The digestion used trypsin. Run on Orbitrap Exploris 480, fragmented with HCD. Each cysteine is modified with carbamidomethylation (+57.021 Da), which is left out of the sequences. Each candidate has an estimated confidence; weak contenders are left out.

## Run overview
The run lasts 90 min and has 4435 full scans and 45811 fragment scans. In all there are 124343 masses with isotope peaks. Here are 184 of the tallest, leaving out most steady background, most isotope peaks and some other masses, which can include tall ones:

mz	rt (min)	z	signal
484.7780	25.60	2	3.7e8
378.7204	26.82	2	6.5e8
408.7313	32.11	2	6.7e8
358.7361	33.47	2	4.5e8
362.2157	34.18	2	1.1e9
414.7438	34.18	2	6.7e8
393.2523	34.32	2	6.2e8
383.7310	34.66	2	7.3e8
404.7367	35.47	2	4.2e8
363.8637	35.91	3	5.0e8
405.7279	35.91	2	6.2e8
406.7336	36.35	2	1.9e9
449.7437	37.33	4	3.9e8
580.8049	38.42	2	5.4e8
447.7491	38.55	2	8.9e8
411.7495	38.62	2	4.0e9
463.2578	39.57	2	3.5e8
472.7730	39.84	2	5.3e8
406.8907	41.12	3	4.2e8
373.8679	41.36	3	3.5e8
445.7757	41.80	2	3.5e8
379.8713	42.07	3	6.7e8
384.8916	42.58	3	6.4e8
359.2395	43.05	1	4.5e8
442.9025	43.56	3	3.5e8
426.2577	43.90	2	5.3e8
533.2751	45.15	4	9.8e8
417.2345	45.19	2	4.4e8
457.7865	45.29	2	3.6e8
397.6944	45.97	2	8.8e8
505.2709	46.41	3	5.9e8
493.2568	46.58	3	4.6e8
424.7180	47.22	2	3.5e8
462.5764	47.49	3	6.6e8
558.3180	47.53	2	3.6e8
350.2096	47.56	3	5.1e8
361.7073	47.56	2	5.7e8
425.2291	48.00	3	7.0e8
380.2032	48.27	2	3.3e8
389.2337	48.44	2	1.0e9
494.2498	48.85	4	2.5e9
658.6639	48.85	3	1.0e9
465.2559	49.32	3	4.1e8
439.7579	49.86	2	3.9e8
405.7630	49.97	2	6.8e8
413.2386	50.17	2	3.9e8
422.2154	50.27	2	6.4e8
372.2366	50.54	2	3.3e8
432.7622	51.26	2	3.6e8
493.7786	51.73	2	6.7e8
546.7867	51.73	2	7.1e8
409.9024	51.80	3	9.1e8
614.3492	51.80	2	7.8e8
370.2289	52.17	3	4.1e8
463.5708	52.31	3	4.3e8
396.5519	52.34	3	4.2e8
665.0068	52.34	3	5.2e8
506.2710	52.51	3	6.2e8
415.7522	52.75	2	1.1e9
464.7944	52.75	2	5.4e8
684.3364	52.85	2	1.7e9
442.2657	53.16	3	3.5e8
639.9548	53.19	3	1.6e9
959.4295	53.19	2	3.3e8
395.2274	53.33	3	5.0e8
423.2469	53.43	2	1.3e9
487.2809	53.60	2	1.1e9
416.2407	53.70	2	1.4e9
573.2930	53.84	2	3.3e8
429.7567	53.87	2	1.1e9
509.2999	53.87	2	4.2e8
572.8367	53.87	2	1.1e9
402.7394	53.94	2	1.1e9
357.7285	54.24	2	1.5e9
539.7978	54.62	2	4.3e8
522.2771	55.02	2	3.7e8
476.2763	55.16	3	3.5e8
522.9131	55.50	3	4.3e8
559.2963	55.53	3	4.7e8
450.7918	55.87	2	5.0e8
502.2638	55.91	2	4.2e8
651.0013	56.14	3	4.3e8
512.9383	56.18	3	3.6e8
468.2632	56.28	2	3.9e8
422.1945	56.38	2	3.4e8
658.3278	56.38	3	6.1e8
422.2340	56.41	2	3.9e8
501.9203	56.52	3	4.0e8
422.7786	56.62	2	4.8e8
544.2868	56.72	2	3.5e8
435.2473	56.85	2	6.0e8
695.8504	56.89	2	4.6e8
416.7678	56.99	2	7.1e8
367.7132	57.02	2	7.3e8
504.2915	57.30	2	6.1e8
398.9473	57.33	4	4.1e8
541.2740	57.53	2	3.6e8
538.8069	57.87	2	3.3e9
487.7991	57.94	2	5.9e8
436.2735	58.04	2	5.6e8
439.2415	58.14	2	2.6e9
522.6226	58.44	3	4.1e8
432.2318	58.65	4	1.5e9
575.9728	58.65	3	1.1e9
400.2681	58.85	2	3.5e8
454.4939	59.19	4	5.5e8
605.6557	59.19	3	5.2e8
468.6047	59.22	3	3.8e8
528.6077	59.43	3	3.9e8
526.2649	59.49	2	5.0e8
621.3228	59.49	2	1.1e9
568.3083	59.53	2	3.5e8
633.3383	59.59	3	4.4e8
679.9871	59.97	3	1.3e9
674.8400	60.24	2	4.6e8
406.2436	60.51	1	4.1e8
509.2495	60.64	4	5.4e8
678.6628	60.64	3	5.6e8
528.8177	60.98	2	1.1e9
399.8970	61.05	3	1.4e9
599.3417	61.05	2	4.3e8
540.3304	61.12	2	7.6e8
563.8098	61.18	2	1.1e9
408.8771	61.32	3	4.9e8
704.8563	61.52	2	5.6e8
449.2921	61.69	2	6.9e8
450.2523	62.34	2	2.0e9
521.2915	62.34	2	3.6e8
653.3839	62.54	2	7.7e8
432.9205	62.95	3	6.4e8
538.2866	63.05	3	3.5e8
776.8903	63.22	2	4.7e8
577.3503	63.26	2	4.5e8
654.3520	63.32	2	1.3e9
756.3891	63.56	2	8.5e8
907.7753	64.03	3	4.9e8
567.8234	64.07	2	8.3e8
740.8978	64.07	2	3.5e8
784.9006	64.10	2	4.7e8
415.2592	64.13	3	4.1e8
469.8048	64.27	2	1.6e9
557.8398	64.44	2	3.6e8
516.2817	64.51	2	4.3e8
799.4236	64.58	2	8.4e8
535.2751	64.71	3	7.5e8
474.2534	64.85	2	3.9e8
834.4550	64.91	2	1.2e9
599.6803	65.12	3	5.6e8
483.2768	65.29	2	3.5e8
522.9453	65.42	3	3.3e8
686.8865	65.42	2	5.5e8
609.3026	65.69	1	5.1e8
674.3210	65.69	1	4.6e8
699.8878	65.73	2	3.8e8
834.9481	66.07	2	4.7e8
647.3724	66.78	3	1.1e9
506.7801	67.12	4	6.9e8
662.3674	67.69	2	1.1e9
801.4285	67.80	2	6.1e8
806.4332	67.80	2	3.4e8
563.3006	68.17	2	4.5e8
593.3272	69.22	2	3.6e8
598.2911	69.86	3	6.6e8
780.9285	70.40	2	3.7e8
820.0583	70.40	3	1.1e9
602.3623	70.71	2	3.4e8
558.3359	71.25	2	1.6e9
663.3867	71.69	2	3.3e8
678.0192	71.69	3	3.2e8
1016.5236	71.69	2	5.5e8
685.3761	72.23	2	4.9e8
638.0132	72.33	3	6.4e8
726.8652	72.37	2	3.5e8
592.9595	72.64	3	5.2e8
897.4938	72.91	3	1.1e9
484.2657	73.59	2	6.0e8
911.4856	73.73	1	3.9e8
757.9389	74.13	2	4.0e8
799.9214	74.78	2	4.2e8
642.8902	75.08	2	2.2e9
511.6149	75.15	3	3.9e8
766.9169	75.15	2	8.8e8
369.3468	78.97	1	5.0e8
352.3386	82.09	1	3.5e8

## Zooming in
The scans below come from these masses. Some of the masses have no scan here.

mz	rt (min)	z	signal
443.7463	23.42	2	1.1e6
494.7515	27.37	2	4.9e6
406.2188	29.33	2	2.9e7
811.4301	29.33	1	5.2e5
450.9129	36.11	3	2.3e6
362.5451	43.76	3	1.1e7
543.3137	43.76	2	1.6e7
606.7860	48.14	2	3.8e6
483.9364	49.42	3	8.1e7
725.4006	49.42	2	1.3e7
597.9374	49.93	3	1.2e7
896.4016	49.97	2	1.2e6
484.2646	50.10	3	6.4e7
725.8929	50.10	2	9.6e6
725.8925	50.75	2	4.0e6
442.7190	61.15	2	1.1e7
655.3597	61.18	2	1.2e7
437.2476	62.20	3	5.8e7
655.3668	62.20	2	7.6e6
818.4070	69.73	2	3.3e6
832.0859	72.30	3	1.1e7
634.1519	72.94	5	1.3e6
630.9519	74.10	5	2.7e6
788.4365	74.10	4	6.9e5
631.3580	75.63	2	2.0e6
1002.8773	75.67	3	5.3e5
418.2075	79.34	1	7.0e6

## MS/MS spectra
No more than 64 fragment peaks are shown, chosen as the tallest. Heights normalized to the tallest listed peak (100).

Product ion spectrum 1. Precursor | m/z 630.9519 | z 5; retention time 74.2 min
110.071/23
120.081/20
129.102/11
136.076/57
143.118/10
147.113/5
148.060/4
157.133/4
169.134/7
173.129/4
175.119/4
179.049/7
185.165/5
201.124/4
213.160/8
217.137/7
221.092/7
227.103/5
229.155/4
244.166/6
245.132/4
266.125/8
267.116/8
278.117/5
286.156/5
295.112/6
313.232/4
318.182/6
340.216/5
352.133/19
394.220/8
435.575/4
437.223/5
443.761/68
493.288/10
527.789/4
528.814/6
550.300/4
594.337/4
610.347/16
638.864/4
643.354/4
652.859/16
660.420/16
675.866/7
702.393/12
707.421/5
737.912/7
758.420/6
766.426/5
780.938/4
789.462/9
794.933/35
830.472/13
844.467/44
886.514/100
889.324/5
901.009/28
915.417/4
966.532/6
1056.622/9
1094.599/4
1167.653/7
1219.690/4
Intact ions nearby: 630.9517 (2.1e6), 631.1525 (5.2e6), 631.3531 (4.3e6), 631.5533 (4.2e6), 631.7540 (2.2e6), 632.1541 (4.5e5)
Marked peaks: 147.11 y(1) +K | 244.17 y(2) +P | 660.42 y(5) +FRL | 789.46 y(6) +E | 886.51 y(7) +P | 443.76 y(7)++ | 1056.62 y(9) +GI | 528.81 y(9)++ | 1219.69 y(10) +Y | 610.35 y(10)++ | 675.87 y(11)++ +M | 266.13 b(3) +AGH | 394.22 b(4) +K | 493.29 b(5) +V | 594.34 b(6) +T | 707.42 b(7) +I | 527.79 b(10)++ +FEA | 1167.65 b(11) +L | 652.86 b(12)++ +H | 435.58 b(12)+++ | 702.39 b(13)++ +V | 737.91 b(14)++ +A | 766.43 b(15)++ +G | 794.93 b(16)++ +G | 844.47 b(17)++ +V | 901.01 b(18)++ +L | 966.53 b(19)++ +M | 129.10 y(1)-H2O | 173.13 int(VT-CO) | 185.17 int(VL-CO) | 201.12 int(VT) | 213.16 int(VL) | 217.14 int(LM-CO) | 221.09 int(YG) | 227.10 int(PE) | 245.13 int(LM) | 267.12 int(MY-CO) | 295.11 int(MY) | 352.13 int(MYG) | 643.35 int(PEFRL) | 110.07 Imm-H | 120.08 Imm-F | 136.08 Imm-Y
ID: AGHKVTIFEALHVAGGVLMYGIPEFRLPK
Estimated probability: 0.99

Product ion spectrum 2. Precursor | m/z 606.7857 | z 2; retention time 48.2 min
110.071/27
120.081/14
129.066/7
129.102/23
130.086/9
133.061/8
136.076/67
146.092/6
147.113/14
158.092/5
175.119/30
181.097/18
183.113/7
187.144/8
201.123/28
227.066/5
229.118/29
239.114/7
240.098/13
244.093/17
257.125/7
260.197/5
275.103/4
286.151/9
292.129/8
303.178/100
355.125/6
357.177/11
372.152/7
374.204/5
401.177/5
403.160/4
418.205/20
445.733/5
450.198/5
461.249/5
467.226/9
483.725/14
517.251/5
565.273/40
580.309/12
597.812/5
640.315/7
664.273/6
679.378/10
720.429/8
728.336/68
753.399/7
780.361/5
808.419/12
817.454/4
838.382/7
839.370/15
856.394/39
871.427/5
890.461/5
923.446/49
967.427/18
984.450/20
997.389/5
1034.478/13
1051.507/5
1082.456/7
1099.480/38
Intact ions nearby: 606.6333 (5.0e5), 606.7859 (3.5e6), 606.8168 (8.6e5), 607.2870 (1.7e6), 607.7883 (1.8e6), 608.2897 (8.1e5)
Marked peaks: 175.12 y(1) +R | 303.18 y(2) +Q | 418.21 y(3) +D | 565.27 y(4) +F | 728.34 y(5) +Y | 856.39 y(6) +Q | 984.45 y(7) +Q | 1099.48 y(8) +D | 229.12 b(2) +ID | 357.18 b(3) +Q | 158.09 y(1)-NH3 | 286.15 y(2)-NH3 | 401.18 y(3)-NH3 | 838.38 y(6)-H2O | 839.37 y(6)-NH3 | 967.43 y(7)-NH3 | 483.73 y(7)-H2O++ | 1082.46 y(8)-NH3 | 467.23 b(4)-H2O | 201.12 a(2) | 244.09 int(DQ) | 257.13 int(QQ) | 292.13 int(QY) | 372.15 int(DQQ) | 120.08 Imm-F | 136.08 Imm-Y
ID: IDQQYFDQR
Estimated probability: 0.99

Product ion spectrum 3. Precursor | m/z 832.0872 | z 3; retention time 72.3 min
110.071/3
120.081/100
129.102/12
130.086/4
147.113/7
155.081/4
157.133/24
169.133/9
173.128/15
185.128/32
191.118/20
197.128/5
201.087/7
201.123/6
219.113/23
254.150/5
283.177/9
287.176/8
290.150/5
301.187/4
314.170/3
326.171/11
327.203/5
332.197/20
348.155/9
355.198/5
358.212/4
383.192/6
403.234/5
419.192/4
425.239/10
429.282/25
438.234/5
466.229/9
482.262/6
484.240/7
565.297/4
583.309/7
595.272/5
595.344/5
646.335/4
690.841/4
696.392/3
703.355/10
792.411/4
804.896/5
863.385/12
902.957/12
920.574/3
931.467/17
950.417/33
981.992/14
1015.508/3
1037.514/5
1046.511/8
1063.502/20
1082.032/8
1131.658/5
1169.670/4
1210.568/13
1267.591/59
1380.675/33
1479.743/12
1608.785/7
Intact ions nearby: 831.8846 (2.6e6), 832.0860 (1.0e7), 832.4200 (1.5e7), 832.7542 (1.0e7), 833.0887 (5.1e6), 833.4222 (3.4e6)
Marked peaks: 147.11 y(1) +K | 429.28 y(4) +PGK | 646.34 y(6) +GC | 703.36 y(7) +G | 863.39 y(8) +C | 950.42 y(9) +S | 1063.50 y(10) +L | 1210.57 y(11) +F | 1267.59 y(12) +G | 1380.68 y(13) +I | 690.84 y(13)++ | 1479.74 y(14) +V | 1608.79 y(15) +E | 804.90 y(15)++ | 902.96 y(17)++ +PV | 931.47 y(18)++ +G | 981.99 y(19)++ +T | 1046.51 y(20)++ +E | 1082.03 y(21)++ +A | 185.13 b(2) +LA | 332.20 b(3) +F | 403.23 b(4) +A | 1015.51 b(10) | 129.10 y(1)-H2O | 130.09 y(1)-NH3 | 1037.51 y(20)-H2O++ | 157.13 a(2) | 155.08 int(GP) | 169.13 int(PV-CO) | 173.13 int(LS-CO) | 191.12 int(AF-CO) | 197.13 int(PV) | 201.09 int(AE) | 201.12 int(LS) | 219.11 int(AF) | 254.15 int(GPV) | 283.18 int(PGK) | 290.15 int(AFA) | 326.17 int(PVE) | 348.16 int(FAE) | 355.20 int(TGPV) | 383.19 int(GPVE) | 419.19 int(AFAE) | 425.24 int(PVEV) | 595.34 int(PVEVIG) | 120.08 Imm-F
ID: LAFAETGPVEVIGFLSCGGCPGKK
Estimated probability: 0.99

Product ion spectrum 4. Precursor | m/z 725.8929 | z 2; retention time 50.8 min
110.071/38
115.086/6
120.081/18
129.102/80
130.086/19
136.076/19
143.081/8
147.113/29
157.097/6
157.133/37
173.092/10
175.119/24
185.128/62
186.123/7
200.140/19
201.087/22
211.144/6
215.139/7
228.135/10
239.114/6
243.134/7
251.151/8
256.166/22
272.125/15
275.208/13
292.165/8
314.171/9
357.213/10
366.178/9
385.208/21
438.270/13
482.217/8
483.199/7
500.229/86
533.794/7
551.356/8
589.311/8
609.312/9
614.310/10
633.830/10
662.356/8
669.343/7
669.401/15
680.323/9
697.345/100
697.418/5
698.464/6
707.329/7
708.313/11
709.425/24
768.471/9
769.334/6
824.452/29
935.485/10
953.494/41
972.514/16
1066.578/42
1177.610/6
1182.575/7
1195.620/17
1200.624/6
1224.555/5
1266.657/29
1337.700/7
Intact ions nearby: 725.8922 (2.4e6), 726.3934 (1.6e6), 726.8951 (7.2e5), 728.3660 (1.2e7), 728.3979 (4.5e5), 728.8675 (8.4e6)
Marked peaks: 147.11 y(1) +K | 275.21 y(2) +K | 438.27 y(3) +Y | 551.36 y(4) +L | 709.43 y(6) +GT | 824.45 y(7) +N(deam) | 953.49 y(8) +E | 1066.58 y(9) +L | 533.79 y(9)++ | 1195.62 y(10) +E | 1266.66 y(11) +A | 633.83 y(11)++ | 1337.70 y(12) +A | 185.13 b(2) +LA | 256.17 b(3) +A | 385.21 b(4) +E | 129.10 y(1)-H2O | 130.09 y(1)-NH3 | 935.49 y(8)-H2O | 1177.61 y(10)-H2O | 589.31 y(10)-H2O++ | 157.13 a(2) | 357.21 a(4) | 115.09 int(AA-CO) | 143.08 int(AA) | 173.09 int(AE-CO) | 201.09 int(AE) | 215.14 int(TL) | 243.13 int(EL) | 272.13 int(AAE) | 292.17 int(YK) | 314.17 int(AEL) | 136.08 Imm-Y
ID: LAAELEN(deam)GTLYKK
Estimated probability: 0.99

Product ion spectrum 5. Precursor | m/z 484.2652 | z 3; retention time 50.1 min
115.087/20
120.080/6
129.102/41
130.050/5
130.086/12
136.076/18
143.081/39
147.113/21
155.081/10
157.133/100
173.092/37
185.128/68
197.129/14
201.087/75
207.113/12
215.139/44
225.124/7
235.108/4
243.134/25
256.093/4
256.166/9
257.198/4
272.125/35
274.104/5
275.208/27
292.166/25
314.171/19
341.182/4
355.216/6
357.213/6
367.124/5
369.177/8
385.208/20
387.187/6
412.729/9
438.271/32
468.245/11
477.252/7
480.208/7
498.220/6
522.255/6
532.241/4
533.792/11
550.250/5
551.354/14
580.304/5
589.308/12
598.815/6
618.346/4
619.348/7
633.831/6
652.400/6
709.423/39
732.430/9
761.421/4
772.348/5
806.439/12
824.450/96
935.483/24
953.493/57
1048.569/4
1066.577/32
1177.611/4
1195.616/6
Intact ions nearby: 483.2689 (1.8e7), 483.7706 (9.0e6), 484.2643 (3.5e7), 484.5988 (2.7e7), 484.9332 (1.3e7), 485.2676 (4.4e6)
Same neutral mass as scan 4, at another charge. Recurring here: that scan's y(4), y(6), y(7), y(8), y(9), y(9)++, y(10) and y(11)++.
Marked peaks: 147.11 y(1) +K | 275.21 y(2) +K | 438.27 y(3) +Y | 551.35 y(4) +L | 652.40 y(5) +T | 709.42 y(6) +G | 355.22 y(6)++ | 824.45 y(7) +N(deam) | 412.73 y(7)++ | 953.49 y(8) +E | 477.25 y(8)++ | 1066.58 y(9) +L | 533.79 y(9)++ | 1195.62 y(10) +E | 633.83 y(11)++ +A | 185.13 b(2) +LA | 256.17 b(3) +A | 385.21 b(4) +E | 129.10 y(1)-H2O | 130.09 y(1)-NH3 | 257.20 y(2)-H2O | 806.44 y(7)-H2O | 935.48 y(8)-H2O | 468.25 y(8)-H2O++ | 1048.57 y(9)-H2O | 1177.61 y(10)-H2O | 589.31 y(10)-H2O++ | 157.13 a(2) | 357.21 a(4) | 115.09 int(AA-CO) | 143.08 int(AA) | 173.09 int(AE-CO) | 197.13 int(TL-H2O) | 201.09 int(AE) | 215.14 int(TL) | 225.12 int(EL-H2O) | 243.13 int(EL) | 256.09 int(N(deam)GT-H2O) | 272.13 int(AAE) | 274.10 int(N(deam)GT) | 292.17 int(YK) | 314.17 int(AEL) | 387.19 int(N(deam)GTL) | 136.08 Imm-Y
ID: LAAELEN(deam)GTLYKK
Estimated probability: 0.99

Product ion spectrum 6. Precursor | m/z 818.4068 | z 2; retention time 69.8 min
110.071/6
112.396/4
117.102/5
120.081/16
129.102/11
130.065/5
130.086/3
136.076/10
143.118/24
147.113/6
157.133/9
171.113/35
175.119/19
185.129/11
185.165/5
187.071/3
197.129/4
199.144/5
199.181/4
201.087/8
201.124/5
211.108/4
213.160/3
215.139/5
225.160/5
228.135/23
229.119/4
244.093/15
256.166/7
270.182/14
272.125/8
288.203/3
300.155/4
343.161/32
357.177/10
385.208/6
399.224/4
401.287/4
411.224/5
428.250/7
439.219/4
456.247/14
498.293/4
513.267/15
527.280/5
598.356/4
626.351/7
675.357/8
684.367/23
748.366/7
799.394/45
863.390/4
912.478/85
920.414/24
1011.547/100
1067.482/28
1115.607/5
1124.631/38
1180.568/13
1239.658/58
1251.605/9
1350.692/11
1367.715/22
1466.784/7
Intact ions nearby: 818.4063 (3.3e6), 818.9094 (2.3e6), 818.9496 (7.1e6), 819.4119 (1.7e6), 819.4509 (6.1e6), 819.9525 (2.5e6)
Marked peaks: 175.12 y(1) +R | 288.20 y(2) +I | 748.37 y(6) | 863.39 y(7) +D | 920.41 y(8) +G | 1067.48 y(9) +F | 1180.57 y(10) +L | 1251.61 y(11) +A | 185.13 b(2) +AL | 256.17 b(3) +A | 385.21 b(4) +E | 456.25 b(5) +A | 157.13 a(2) | 428.25 a(5) | 120.08 Imm-F
ID: ALAEALFGDEEAMIR
Estimated probability: 0.99

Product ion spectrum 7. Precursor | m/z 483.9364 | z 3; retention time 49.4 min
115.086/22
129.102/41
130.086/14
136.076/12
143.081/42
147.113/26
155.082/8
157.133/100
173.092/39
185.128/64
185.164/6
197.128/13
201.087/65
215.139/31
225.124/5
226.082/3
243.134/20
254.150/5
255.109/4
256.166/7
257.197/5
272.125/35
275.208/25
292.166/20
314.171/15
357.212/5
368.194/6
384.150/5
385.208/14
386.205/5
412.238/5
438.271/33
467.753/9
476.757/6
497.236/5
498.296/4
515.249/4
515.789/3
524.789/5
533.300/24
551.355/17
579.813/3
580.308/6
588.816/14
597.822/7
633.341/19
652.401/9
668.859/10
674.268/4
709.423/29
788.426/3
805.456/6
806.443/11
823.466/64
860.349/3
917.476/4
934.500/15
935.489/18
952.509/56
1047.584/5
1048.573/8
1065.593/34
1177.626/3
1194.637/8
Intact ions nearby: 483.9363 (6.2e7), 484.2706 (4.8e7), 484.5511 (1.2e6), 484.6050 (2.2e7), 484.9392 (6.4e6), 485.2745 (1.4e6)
Relative to scan 4, the neutral mass is about 0.98 Da lighter. The peaks in common include scan 4's b(2), b(3), b(4), y(1), y(2), y(3), y(4) and y(6). Shifted by that mass, divided by the ion's charge: scan 4's y(7) to 823.47, y(8) to 952.51, y(9) to 1065.59, y(9)++ to 533.30, y(10) to 1194.64.
Marked peaks: 147.11 y(1) +K | 275.21 y(2) +K | 438.27 y(3) +Y | 551.36 y(4) +L | 652.40 y(5) +T | 709.42 y(6) +G | 823.47 y(7) +N | 412.24 y(7)++ | 952.51 y(8) +E | 476.76 y(8)++ | 1065.59 y(9) +L | 533.30 y(9)++ | 1194.64 y(10) +E | 597.82 y(10)++ | 633.34 y(11)++ +A | 668.86 y(12)++ +A | 185.13 b(2) +LA | 256.17 b(3) +A | 385.21 b(4) +E | 498.30 b(5) +L | 129.10 y(1)-H2O | 130.09 y(1)-NH3 | 257.20 y(2)-H2O | 805.46 y(7)-H2O | 806.44 y(7)-NH3 | 934.50 y(8)-H2O | 935.49 y(8)-NH3 | 467.75 y(8)-H2O++ | 1047.58 y(9)-H2O | 1048.57 y(9)-NH3 | 524.79 y(9)-NH3++ | 588.82 y(10)-H2O++ | 157.13 a(2) | 357.21 a(4) | 115.09 int(AA-CO) | 143.08 int(AA) | 173.09 int(AE-CO) | 197.13 int(TL-H2O) | 201.09 int(AE) | 215.14 int(TL) | 225.12 int(EL-H2O) | 243.13 int(EL) | 272.13 int(AAE) | 292.17 int(YK) | 314.17 int(AEL) | 386.21 int(NGTL) | 136.08 Imm-Y
ID: LAAELENGTLYKK
Estimated probability: 0.99

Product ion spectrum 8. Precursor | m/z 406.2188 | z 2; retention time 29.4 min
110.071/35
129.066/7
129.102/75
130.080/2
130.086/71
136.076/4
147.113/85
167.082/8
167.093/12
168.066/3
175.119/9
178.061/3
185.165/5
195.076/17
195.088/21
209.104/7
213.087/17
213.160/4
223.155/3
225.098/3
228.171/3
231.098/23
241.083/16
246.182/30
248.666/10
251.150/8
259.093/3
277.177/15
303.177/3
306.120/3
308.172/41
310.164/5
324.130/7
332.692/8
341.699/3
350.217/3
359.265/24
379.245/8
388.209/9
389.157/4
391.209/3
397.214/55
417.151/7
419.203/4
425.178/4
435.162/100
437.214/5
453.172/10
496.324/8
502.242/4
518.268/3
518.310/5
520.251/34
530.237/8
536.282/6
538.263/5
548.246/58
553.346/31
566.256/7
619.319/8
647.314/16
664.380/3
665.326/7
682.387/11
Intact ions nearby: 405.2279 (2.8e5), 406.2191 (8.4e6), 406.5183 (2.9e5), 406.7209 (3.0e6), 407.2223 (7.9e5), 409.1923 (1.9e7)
Marked peaks: 147.11 y(1) +K | 246.18 y(2) +V | 359.27 y(3) +L | 496.32 y(4) +H | 248.67 y(4)++ | 553.35 y(5) +G | 277.18 y(5)++ | 682.39 y(6) +E | 341.70 y(6)++ | 259.09 b(2) +EE | 453.17 b(4) +GH | 566.26 b(5) +L | 665.33 b(6) +V | 129.10 y(1)-H2O | 130.09 y(1)-NH3 | 228.17 y(2)-H2O | 664.38 y(6)-H2O | 332.69 y(6)-H2O++ | 241.08 b(2)-H2O | 435.16 b(4)-H2O | 548.25 b(5)-H2O | 647.31 b(6)-H2O | 231.10 a(2) | 425.18 a(4) | 538.26 a(5) | 397.21 parent-H2O++ | 167.09 int(GH-CO) | 185.17 int(LV-CO) | 195.09 int(GH) | 213.16 int(LV) | 223.16 int(HL-CO) | 251.15 int(HL) | 306.12 int(EGH-H2O) | 308.17 int(GHL) | 324.13 int(EGH) | 350.22 int(HLV) | 437.21 int(EGHL) | 110.07 Imm-H
ID: EEGHLVK
Estimated probability: 0.99

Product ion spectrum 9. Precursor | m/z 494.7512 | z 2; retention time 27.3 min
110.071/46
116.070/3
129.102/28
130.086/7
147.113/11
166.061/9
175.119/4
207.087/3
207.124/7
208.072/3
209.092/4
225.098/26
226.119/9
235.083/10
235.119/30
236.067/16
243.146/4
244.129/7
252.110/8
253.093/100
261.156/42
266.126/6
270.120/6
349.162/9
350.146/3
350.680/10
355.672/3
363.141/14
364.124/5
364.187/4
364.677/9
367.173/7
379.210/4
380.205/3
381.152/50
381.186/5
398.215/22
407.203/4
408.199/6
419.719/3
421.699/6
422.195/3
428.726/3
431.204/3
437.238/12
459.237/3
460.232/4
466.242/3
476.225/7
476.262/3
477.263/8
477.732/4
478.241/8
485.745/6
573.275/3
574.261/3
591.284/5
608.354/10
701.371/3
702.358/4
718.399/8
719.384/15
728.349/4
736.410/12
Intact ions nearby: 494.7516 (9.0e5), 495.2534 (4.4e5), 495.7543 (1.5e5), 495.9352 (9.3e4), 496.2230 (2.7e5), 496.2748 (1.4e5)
Marked peaks: 147.11 y(1) +K | 261.16 y(2) +N | 398.22 y(3) +H | 608.35 y(5) +LP | 736.41 y(6) +Q | 437.24 y(7)++ +H | 253.09 b(2) +DH | 381.15 b(3) +Q | 591.28 b(5) +LP | 728.35 b(6) +H | 364.68 b(6)++ | 421.70 b(7)++ +N | 129.10 y(1)-H2O | 130.09 y(1)-NH3 | 243.15 y(2)-H2O | 244.13 y(2)-NH3 | 380.21 y(3)-H2O | 381.19 y(3)-NH3 | 478.24 y(4)-NH3 | 719.38 y(6)-NH3 | 428.73 y(7)-NH3++ | 235.08 b(2)-H2O | 363.14 b(3)-H2O | 364.12 b(3)-NH3 | 476.23 b(4)-H2O | 573.28 b(5)-H2O | 574.26 b(5)-NH3 | 355.67 b(6)-H2O++ | 225.10 a(2) | 485.75 parent-H2O++ | 207.12 int(PH-CO) | 235.12 int(PH) | 252.11 int(HN) | 266.13 int(HQ) | 349.16 int(PHN) | 379.21 int(HQL) | 476.26 int(HQLP) | 110.07 Imm-H
ID: DHQLPHNK
Estimated probability: 0.99

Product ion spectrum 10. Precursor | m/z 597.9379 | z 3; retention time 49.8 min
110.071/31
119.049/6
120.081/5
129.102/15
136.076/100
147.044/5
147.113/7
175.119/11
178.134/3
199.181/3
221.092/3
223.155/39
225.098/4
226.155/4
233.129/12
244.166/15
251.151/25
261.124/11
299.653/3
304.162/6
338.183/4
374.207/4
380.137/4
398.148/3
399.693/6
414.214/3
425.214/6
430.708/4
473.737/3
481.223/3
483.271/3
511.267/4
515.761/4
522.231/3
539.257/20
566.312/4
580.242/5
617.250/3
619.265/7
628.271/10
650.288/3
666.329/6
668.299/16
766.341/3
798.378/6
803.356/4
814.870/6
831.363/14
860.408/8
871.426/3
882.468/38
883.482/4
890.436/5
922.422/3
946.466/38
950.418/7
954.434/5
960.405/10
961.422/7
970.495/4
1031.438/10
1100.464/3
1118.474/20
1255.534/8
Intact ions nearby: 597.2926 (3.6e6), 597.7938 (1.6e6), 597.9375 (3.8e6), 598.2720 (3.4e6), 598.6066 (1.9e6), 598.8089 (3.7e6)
Marked peaks: 175.12 y(1) +R | 338.18 y(2) +Y | 425.21 y(3) +S | 539.26 y(4) +N | 668.30 y(5) +E | 831.36 y(6) +Y | 960.41 y(7) +E | 1031.44 y(8) +A | 1118.47 y(9) +S | 1255.53 y(10) +H | 628.27 y(10)++ | 766.34 y(12)++ +YL | 814.87 y(13)++ +P | 261.12 b(2) +YP | 481.22 b(8)++ | 522.23 y(4)-NH3 | 650.29 y(5)-H2O | 1100.46 y(9)-H2O | 619.27 y(10)-H2O++ | 233.13 a(2) | 223.16 int(LH-CO) | 225.10 int(HS) | 251.15 int(LH) | 374.21 int(PYL) | 414.21 int(YLH) | 511.27 int(PYLH) | 110.07 Imm-H | 136.08 Imm-Y
ID: YPYLHSAEYENSYR
Estimated probability: 0.99

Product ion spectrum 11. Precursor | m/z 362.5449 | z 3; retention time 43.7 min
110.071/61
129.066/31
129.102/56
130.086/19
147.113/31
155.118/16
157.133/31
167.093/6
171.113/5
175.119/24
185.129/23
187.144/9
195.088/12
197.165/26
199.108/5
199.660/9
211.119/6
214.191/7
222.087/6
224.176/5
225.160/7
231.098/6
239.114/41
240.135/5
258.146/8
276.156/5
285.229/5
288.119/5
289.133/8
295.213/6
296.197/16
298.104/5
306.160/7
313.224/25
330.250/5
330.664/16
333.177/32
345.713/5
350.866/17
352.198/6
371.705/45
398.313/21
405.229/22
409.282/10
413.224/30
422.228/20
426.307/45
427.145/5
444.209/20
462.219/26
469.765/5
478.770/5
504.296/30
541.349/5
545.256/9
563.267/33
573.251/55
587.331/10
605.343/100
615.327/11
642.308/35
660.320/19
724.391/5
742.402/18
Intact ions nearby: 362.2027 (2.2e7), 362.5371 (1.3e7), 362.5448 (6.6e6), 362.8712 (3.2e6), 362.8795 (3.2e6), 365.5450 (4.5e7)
Marked peaks: 147.11 y(1) +K | 276.16 y(2) +E | 333.18 y(3) +G | 167.09 y(3)++ | 462.22 y(4) +E | 563.27 y(5) +T | 660.32 y(6) +P | 330.66 y(6)++ | 313.22 b(3) +KIA | 426.31 b(4) +I | 129.10 y(1)-H2O | 130.09 y(1)-NH3 | 258.15 y(2)-H2O | 444.21 y(4)-H2O | 545.26 y(5)-H2O | 642.31 y(6)-H2O | 224.18 b(2)-H2O | 225.16 b(2)-NH3 | 295.21 b(3)-H2O | 296.20 b(3)-NH3 | 409.28 b(4)-NH3 | 214.19 a(2) | 285.23 a(3) | 398.31 a(4) | 288.12 int(TEG)
ID: KIAIPTEGEK
Estimated probability: 0.99

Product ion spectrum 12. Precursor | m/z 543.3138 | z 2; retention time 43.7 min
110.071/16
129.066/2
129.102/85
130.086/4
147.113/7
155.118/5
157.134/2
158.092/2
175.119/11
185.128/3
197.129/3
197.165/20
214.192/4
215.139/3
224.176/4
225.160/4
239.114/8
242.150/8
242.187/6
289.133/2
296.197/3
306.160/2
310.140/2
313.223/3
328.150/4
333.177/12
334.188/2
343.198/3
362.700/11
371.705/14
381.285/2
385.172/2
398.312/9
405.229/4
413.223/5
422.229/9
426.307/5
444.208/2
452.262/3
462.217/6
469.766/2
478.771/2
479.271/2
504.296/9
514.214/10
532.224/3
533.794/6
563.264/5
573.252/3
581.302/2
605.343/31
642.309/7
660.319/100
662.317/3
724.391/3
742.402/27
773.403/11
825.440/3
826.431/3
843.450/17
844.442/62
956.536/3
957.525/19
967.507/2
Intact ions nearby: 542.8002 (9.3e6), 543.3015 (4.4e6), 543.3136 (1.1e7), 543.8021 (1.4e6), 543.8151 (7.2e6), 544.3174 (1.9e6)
Same neutral mass as scan 11, in a different charge state and at about the same time. Recurring here: that scan's b(3), b(4), y(1), y(3), y(4), y(5) and y(6).
Marked peaks: 147.11 y(1) +K | 333.18 y(3) +GE | 462.22 y(4) +E | 563.26 y(5) +T | 660.32 y(6) +P | 773.40 y(7) +I | 844.44 y(8) +A | 957.53 y(9) +I | 479.27 y(9)++ | 242.19 b(2) +KI | 313.22 b(3) +A | 426.31 b(4) +I | 129.10 y(1)-H2O | 130.09 y(1)-NH3 | 444.21 y(4)-H2O | 642.31 y(6)-H2O | 826.43 y(8)-H2O | 224.18 b(2)-H2O | 225.16 b(2)-NH3 | 296.20 b(3)-NH3 | 214.19 a(2) | 398.31 a(4) | 157.13 int(IA-CO) | 185.13 int(IA) | 310.14 int(PTE-H2O) | 328.15 int(PTE) | 385.17 int(PTEG) | 514.21 int(PTEGE)
ID: KIAIPTEGEK
Estimated probability: 0.99

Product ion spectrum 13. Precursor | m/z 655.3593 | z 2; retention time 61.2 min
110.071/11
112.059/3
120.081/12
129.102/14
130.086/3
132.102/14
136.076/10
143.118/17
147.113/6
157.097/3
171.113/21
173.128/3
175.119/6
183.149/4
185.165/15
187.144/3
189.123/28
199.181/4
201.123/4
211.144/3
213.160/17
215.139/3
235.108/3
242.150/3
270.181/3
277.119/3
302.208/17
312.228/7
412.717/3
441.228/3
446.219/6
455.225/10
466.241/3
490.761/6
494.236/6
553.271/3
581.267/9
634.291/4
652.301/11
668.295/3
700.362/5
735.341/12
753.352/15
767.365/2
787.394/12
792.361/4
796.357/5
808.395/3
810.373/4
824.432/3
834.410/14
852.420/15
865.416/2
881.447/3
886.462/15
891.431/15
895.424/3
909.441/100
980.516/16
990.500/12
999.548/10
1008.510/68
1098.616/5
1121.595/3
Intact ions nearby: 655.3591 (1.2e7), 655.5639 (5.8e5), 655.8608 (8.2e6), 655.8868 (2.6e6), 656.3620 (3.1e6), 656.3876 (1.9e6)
Marked peaks: 132.10 y(1) +L | 189.12 y(2) +G | 302.21 y(3) +I | 242.15 b(2) +LQ | 494.24 b(4) +DH | 581.27 b(5) +S | 652.30 b(6) +A | 753.35 b(7) +T | 852.42 b(8) +V | 909.44 b(9) +G | 455.23 b(9)++ | 1008.51 b(10) +V | 1121.60 b(11) +I | 171.11 y(2)-H2O | 634.29 b(6)-H2O | 735.34 b(7)-H2O | 834.41 b(8)-H2O | 891.43 b(9)-H2O | 446.22 b(9)-H2O++ | 990.50 b(10)-H2O | 466.24 a(4) | 553.27 a(5) | 881.45 a(9) | 980.52 a(10) | 129.10 int(VG-CO) | 157.10 int(VG) | 173.13 int(TV-CO) | 185.17 int(VI-CO) | 201.12 int(TV) | 213.16 int(VI) | 270.18 int(GVI) | 110.07 Imm-H
ID: LQDHSATVGVIGL
Estimated probability: 0.99

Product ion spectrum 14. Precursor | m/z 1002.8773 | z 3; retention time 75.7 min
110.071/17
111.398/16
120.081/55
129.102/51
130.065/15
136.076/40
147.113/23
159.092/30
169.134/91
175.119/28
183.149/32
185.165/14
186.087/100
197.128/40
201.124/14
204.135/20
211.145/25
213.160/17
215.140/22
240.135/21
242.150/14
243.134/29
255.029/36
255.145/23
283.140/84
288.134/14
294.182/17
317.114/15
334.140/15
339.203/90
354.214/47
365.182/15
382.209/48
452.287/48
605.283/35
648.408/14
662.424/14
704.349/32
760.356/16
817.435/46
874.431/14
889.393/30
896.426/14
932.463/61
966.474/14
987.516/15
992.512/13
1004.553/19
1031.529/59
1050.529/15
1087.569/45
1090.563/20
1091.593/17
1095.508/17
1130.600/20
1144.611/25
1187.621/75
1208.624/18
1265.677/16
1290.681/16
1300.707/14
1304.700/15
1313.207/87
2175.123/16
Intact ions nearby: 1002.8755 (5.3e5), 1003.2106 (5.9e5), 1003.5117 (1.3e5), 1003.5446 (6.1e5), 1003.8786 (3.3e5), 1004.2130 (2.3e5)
Marked peaks: 175.12 y(1) +R | 605.28 y(5) | 704.35 y(6) +V | 817.44 y(7) +L | 932.46 y(8) +D | 1031.53 y(9) +V | 1130.60 y(10) +V | 1187.62 y(11) +G | 1300.71 y(12) +L | 1087.57 y(20)++ | 1313.21 y(24)++ | 186.09 b(2) +AN | 283.14 b(3) +P | 382.21 b(4) +V | 1304.70 y(24)-NH3++ | 365.18 b(4)-NH3 | 255.15 a(3) | 354.21 a(4) | 169.13 int(PV-CO) | 183.15 int(PI-CO) | 185.17 int(LV-CO) | 197.13 int(PV) | 211.15 int(PI) | 213.16 int(LV) | 242.15 int(IQ) | 294.18 int(PVP) | 339.20 int(PIQ) | 452.29 int(PIQL) | 648.41 int(PVPIQL) | 662.42 int(PIQLPI) | 120.08 Imm-F
ID: ANPVPIQLPIGKEDSFLGVVDLVNMNAR
Estimated probability: 0.90

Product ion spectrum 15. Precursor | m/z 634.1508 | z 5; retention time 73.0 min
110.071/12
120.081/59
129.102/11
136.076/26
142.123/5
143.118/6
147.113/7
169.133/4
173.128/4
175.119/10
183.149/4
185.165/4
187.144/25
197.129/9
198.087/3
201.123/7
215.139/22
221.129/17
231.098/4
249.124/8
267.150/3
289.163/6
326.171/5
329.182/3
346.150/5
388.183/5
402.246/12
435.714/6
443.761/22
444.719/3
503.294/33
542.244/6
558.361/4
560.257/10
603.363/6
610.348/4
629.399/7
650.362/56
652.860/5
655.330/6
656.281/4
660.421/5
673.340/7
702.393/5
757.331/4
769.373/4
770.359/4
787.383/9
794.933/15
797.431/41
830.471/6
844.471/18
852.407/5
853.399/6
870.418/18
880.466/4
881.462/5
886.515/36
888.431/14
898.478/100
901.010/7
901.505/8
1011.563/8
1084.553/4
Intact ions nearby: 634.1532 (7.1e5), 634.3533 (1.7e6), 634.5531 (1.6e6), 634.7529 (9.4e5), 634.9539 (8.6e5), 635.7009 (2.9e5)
Compared with scan 1, the neutral mass is about 15.99 Da heavier. The peaks in common include that scan's b(16)++, b(17)++, b(18)++, y(1), y(5), y(7), y(7)++ and y(10)++.
Marked peaks: 147.11 y(1) +K | 660.42 y(5) | 886.52 y(7) +PE | 443.76 y(7)++ | 610.35 y(10)++ +YGI | 652.86 b(12)++ | 702.39 b(13)++ +V | 794.93 b(16)++ +AGG | 844.47 b(17)++ +V | 901.01 b(18)++ +L | 129.10 y(1)-H2O | 110.07 Imm-H | 120.08 Imm-F | 136.08 Imm-Y | 901.51 b(18)++ iso1
ID: AGHKVTIFEALHVAGGVLM(ox)YGIPEFRLPK
Estimated probability: 0.90
Likely interfering peptide: LTETDLNTITFFTLNR (3+, m/z 633.67): 175.12 y(1) | 215.14 b(2) | 289.16 y(2) | 402.25 y(3) | 503.29 y(4) | 560.26 b(5) | 650.36 y(5) | 673.34 b(6) | 787.38 b(7) | 797.43 y(6) | 888.43 b(8) | 898.48 y(7) | 1011.56 y(8)

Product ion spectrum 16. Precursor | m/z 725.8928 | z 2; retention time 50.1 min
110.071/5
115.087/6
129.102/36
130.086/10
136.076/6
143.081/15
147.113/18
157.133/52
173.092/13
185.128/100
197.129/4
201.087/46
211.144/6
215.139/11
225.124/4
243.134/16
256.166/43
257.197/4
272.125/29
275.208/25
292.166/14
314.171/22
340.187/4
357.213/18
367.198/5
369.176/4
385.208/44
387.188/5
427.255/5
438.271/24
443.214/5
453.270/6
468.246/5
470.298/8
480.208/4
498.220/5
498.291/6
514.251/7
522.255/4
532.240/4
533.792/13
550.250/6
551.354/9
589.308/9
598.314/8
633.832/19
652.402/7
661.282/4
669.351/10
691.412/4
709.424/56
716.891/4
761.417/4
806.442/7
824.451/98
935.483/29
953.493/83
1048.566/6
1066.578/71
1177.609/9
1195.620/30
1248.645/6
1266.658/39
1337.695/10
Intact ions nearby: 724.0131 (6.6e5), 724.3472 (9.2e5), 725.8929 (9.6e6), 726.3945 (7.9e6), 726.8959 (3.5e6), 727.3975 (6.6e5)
Same precursor as scan 4. Recurring here: scan 4's y(7), y(8), y(9), y(9)++, y(10), y(11), y(11)++ and y(12).
Marked peaks: 147.11 y(1) +K | 275.21 y(2) +K | 438.27 y(3) +Y | 551.35 y(4) +L | 652.40 y(5) +T | 709.42 y(6) +G | 824.45 y(7) +N(deam) | 953.49 y(8) +E | 1066.58 y(9) +L | 533.79 y(9)++ | 1195.62 y(10) +E | 598.31 y(10)++ | 1266.66 y(11) +A | 633.83 y(11)++ | 1337.70 y(12) +A | 669.35 y(12)++ | 185.13 b(2) +LA | 256.17 b(3) +A | 385.21 b(4) +E | 498.29 b(5) +L | 129.10 y(1)-H2O | 130.09 y(1)-NH3 | 257.20 y(2)-H2O | 691.41 y(6)-H2O | 806.44 y(7)-H2O | 935.48 y(8)-H2O | 468.25 y(8)-H2O++ | 1048.57 y(9)-H2O | 1177.61 y(10)-H2O | 589.31 y(10)-H2O++ | 1248.65 y(11)-H2O | 367.20 b(4)-H2O | 157.13 a(2) | 357.21 a(4) | 470.30 a(5) | 716.89 parent-H2O++ | 115.09 int(AA-CO) | 143.08 int(AA) | 173.09 int(AE-CO) | 197.13 int(TL-H2O) | 201.09 int(AE) | 215.14 int(TL) | 225.12 int(EL-H2O) | 243.13 int(EL) | 272.13 int(AAE) | 292.17 int(YK) | 314.17 int(AEL) | 387.19 int(N(deam)GTL) | 443.21 int(AELE) | 136.08 Imm-Y
ID: LAAELEN(deam)GTLYKK
Estimated probability: 0.99

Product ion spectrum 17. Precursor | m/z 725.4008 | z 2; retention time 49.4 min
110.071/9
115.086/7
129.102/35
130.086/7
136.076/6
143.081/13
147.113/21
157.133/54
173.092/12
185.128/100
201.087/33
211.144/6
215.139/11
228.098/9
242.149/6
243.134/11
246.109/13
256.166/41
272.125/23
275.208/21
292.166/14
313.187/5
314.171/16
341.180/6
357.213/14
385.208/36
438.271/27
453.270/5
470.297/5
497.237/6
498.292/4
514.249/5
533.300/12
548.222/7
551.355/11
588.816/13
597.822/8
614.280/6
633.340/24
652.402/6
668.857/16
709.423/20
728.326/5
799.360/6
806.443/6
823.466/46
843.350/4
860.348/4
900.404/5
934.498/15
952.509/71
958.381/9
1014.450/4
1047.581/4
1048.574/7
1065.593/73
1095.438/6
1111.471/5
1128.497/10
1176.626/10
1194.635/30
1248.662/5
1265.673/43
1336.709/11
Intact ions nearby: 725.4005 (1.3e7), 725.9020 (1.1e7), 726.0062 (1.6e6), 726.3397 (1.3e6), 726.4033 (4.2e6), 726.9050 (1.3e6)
Same neutral mass as scan 7, at another charge and at about the same time. The peaks in common include scan 7's y(7), y(8), y(9), y(9)++, y(10), y(10)++, y(11)++ and y(12)++.
Marked peaks: 147.11 y(1) +K | 275.21 y(2) +K | 438.27 y(3) +Y | 551.36 y(4) +L | 652.40 y(5) +T | 709.42 y(6) +G | 823.47 y(7) +N | 952.51 y(8) +E | 1065.59 y(9) +L | 533.30 y(9)++ | 1194.64 y(10) +E | 597.82 y(10)++ | 1265.67 y(11) +A | 633.34 y(11)++ | 1336.71 y(12) +A | 668.86 y(12)++ | 185.13 b(2) +LA | 256.17 b(3) +A | 385.21 b(4) +E | 498.29 b(5) +L | 129.10 y(1)-H2O | 130.09 y(1)-NH3 | 806.44 y(7)-NH3 | 934.50 y(8)-H2O | 1047.58 y(9)-H2O | 1048.57 y(9)-NH3 | 1176.63 y(10)-H2O | 588.82 y(10)-H2O++ | 157.13 a(2) | 357.21 a(4) | 470.30 a(5) | 115.09 int(AA-CO) | 143.08 int(AA) | 173.09 int(AE-CO) | 201.09 int(AE) | 215.14 int(TL) | 243.13 int(EL) | 272.13 int(AAE) | 292.17 int(YK) | 314.17 int(AEL) | 136.08 Imm-Y
ID: LAAELENGTLYKK
Estimated probability: 0.99

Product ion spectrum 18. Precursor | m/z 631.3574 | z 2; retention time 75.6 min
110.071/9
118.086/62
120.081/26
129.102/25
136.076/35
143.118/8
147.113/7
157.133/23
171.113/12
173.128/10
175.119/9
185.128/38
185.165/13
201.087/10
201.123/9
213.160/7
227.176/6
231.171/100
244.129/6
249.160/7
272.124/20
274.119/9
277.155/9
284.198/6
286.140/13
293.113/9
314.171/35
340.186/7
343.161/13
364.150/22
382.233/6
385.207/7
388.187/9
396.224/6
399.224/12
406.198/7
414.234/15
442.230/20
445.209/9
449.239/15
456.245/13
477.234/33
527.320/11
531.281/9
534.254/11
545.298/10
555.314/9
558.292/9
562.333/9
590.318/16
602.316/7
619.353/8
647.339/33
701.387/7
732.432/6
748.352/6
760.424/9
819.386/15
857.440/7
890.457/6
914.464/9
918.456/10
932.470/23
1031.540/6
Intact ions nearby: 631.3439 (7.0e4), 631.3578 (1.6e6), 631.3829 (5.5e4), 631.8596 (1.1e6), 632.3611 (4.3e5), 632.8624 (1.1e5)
Marked peaks: 118.09 y(1) +V | 231.17 y(2) +I | 185.13 b(2) +LA | 314.17 b(3) +E | 477.23 b(4) +Y | 590.32 b(5) +L | 647.34 b(6) +G | 760.42 b(7) +L | 932.47 b(9) +DG | 1031.54 b(10) +V | 213.16 y(2)-H2O | 857.44 b(8)-H2O | 914.46 b(9)-H2O | 157.13 a(2) | 449.24 a(4) | 732.43 a(7) | 143.12 int(LG-CO) | 171.11 int(LG) | 201.09 int(AE) | 249.16 int(YL-CO) | 272.12 int(DGV) | 277.16 int(YL) | 284.20 int(LGL) | 286.14 int(GLD) | 293.11 int(EY) | 343.16 int(GLDG) | 364.15 int(AEY) | 385.21 int(LDGV) | 388.19 int(EYL-H2O) | 399.22 int(LGLD) | 406.20 int(EYL) | 136.08 Imm-Y
ID: LAEYLGLDGVIV
Estimated probability: 0.99

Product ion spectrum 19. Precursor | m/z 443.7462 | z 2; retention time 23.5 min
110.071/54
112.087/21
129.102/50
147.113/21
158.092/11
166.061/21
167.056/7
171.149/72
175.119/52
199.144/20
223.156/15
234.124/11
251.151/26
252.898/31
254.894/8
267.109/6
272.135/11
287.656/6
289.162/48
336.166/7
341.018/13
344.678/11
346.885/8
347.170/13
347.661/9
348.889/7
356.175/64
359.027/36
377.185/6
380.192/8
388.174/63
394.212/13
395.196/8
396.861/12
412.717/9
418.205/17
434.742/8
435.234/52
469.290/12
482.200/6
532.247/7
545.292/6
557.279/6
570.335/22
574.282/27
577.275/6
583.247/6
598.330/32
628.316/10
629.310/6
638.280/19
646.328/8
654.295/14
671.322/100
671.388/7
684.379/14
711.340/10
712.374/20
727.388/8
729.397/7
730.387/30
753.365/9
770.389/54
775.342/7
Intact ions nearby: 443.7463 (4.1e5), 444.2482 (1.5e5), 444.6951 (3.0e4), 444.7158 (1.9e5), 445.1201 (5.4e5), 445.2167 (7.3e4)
Marked peaks: 175.12 y(1) +R | 289.16 y(2) +N | 418.21 y(3) +E | 287.66 y(4)++ +R | 344.68 y(5)++ +N | 394.21 y(6)++ +V | 199.14 b(2) +VV | 469.29 b(4) +NR | 598.33 b(5) +E | 712.37 b(6) +N | 158.09 y(1)-NH3 | 272.14 y(2)-NH3 | 557.28 y(4)-NH3 | 671.32 y(5)-NH3 | 336.17 y(5)-NH3++ | 770.39 y(6)-NH3 | 171.15 a(2) | 570.34 a(5) | 684.38 a(6) | 434.74 parent-H2O++ | 435.23 parent-NH3++ | 112.09 Imm-R-NH3
ID: VVNRENR
Estimated probability: 0.99

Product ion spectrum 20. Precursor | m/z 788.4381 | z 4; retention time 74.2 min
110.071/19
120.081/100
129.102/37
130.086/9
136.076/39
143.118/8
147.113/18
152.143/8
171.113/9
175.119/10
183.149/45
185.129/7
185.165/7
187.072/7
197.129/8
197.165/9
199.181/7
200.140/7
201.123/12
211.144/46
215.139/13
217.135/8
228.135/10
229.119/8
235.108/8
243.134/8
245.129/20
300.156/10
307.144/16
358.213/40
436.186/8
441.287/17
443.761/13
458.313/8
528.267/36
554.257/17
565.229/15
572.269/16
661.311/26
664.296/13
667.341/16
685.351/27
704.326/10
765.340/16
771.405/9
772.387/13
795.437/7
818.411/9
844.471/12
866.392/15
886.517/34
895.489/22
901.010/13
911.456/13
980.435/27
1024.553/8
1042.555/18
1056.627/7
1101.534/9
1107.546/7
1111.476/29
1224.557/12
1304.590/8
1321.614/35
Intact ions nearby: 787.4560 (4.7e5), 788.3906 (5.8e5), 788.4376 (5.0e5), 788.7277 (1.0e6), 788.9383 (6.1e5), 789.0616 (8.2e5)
The same neutral mass as scan 1, in a different charge state and at about the same time. Recurring here: that scan's b(17)++, b(18)++, y(1), y(7), y(7)++ and y(9).
Marked peaks: 147.11 y(1) +K | 886.52 y(7) | 443.76 y(7)++ | 1056.63 y(9) +GI | 844.47 b(17)++ | 901.01 b(18)++ +L | 129.10 y(1)-H2O | 130.09 y(1)-NH3 | 228.14 int(VAG) | 110.07 Imm-H | 120.08 Imm-F | 136.08 Imm-Y
ID: AGHKVTIFEALHVAGGVLMYGIPEFRLPK
Estimated probability: 0.60

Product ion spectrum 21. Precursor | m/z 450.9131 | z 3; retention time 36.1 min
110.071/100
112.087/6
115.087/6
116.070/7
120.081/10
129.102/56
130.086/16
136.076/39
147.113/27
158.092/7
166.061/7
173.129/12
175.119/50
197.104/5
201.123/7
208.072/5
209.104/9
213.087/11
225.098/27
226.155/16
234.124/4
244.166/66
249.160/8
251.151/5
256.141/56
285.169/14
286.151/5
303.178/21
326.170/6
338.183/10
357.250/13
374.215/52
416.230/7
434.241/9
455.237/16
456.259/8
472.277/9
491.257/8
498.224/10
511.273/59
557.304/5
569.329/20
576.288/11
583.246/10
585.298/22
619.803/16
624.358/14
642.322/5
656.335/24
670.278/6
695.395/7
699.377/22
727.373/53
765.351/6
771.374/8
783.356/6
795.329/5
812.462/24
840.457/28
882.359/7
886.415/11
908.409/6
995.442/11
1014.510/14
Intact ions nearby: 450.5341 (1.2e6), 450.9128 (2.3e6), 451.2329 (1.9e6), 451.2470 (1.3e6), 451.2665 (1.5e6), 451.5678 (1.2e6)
Marked peaks: 175.12 y(1) +R | 303.18 y(3) +GA | 374.22 y(4) +A | 511.27 y(5) +H | 256.14 y(5)++ | 624.36 y(6) +I | 695.40 y(7) +A | 456.26 b(4) | 585.30 b(5) +E | 656.34 b(6) +A | 727.37 b(7) +A | 840.46 b(8) +I | 158.09 y(1)-NH3 | 285.17 y(3)-H2O | 286.15 y(3)-NH3 | 557.30 a(5) | 699.38 a(7) | 812.46 a(8) | 209.10 int(HA) | 251.15 int(IH) | 110.07 Imm-H | 112.09 Imm-R-NH3
ID: RAVEEAAIHAGAR
Estimated probability: 0.99

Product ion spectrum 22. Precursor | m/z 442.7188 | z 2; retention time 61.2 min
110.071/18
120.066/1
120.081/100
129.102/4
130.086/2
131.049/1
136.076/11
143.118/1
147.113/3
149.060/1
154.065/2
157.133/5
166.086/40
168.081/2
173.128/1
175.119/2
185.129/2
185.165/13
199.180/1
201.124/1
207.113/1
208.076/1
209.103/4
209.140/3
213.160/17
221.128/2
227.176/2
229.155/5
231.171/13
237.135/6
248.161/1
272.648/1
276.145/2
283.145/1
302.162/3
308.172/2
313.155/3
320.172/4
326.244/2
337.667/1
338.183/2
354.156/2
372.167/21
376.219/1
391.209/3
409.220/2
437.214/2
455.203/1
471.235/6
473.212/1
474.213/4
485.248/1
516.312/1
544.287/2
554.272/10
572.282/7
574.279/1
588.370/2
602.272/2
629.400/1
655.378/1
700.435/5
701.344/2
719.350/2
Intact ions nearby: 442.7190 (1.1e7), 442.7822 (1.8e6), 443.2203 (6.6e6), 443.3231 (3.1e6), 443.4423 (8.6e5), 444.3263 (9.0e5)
Marked peaks: 166.09 y(1) +F | 313.16 y(2) +F | 372.17 b(3) +YAH | 471.24 b(4) +V | 572.28 b(5) +T | 719.35 b(6) +F | 354.16 b(3)-H2O | 554.27 b(5)-H2O | 701.34 b(6)-H2O | 207.11 a(2) | 544.29 a(5) | 173.13 int(VT-CO) | 201.12 int(VT) | 209.10 int(AH) | 209.14 int(HV-CO) | 237.14 int(HV) | 308.17 int(AHV) | 320.17 int(HVT-H2O) | 338.18 int(HVT) | 409.22 int(AHVT) | 485.25 int(HVTF) | 110.07 Imm-H | 120.08 Imm-F | 136.08 Imm-Y
ID: YAHVTFF
Estimated probability: 0.85

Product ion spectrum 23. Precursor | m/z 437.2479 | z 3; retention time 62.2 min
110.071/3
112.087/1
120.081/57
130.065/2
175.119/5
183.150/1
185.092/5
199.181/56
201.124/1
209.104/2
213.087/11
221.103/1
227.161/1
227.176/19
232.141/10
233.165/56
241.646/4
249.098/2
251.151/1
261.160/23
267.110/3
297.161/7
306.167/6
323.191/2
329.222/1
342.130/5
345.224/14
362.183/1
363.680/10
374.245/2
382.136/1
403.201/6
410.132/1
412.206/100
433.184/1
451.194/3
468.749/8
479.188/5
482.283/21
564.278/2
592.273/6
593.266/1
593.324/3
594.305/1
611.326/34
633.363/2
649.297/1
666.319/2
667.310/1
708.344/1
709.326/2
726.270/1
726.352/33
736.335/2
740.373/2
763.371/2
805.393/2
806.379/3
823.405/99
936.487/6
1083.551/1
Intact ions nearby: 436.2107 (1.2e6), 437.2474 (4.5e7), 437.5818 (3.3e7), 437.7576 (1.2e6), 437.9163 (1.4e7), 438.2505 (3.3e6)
Marked peaks: 175.12 y(1) +R | 232.14 y(2) +G | 345.22 y(3) +L | 482.28 y(4) +H | 241.65 y(4)++ | 611.33 y(5) +E | 306.17 y(5)++ | 726.35 y(6) +D | 363.68 y(6)++ | 823.41 y(7) +P | 412.21 y(7)++ | 936.49 y(8) +L | 468.75 y(8)++ | 1083.55 y(9) +F | 227.18 b(2) +IL | 374.25 b(3) +F | 594.31 y(5)-NH3 | 297.16 y(5)-H2O++ | 708.34 y(6)-H2O | 709.33 y(6)-NH3 | 805.39 y(7)-H2O | 806.38 y(7)-NH3 | 403.20 y(7)-H2O++ | 199.18 a(2) | 185.09 int(PD-CO) | 213.09 int(PD) | 233.17 int(LF-CO) | 249.10 int(EH-H2O) | 251.15 int(HL) | 261.16 int(LF) | 267.11 int(EH) | 342.13 int(PDE) | 382.14 int(DEH) | 479.19 int(PDEH) | 592.27 int(PDEHL) | 649.30 int(PDEHLG) | 110.07 Imm-H | 112.09 Imm-R-NH3 | 120.08 Imm-F
ID: ILFLPDEHLGR
Estimated probability: 0.99

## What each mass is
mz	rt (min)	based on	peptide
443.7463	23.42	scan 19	VVNRENR
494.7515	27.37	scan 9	DHQLPHNK
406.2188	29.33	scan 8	EEGHLVK
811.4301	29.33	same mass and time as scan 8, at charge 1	EEGHLVK
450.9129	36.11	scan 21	RAVEEAAIHAGAR
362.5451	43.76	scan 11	KIAIPTEGEK
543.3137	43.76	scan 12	KIAIPTEGEK
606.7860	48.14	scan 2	IDQQYFDQR
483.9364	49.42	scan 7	LAAELENGTLYKK
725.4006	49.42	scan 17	LAAELENGTLYKK
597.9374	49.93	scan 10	YPYLHSAEYENSYR
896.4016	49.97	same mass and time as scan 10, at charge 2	YPYLHSAEYENSYR
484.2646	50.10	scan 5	LAAELEN(deam)GTLYKK
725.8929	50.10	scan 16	LAAELEN(deam)GTLYKK
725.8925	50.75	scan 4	LAAELEN(deam)GTLYKK
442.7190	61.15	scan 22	YAHVTFF
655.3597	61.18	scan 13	LQDHSATVGVIGL
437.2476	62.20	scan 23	ILFLPDEHLGR
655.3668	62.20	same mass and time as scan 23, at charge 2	ILFLPDEHLGR
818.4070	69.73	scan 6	ALAEALFGDEEAMIR
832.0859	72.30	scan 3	LAFAETGPVEVIGFLSCGGCPGKK
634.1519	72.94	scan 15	AGHKVTIFEALHVAGGVLM(ox)YGIPEFRLPK
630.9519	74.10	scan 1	AGHKVTIFEALHVAGGVLMYGIPEFRLPK
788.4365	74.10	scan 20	AGHKVTIFEALHVAGGVLMYGIPEFRLPK (uncertain)
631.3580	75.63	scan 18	LAEYLGLDGVIV
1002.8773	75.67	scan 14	ANPVPIQLPIGKEDSFLGVVDLVNMNAR
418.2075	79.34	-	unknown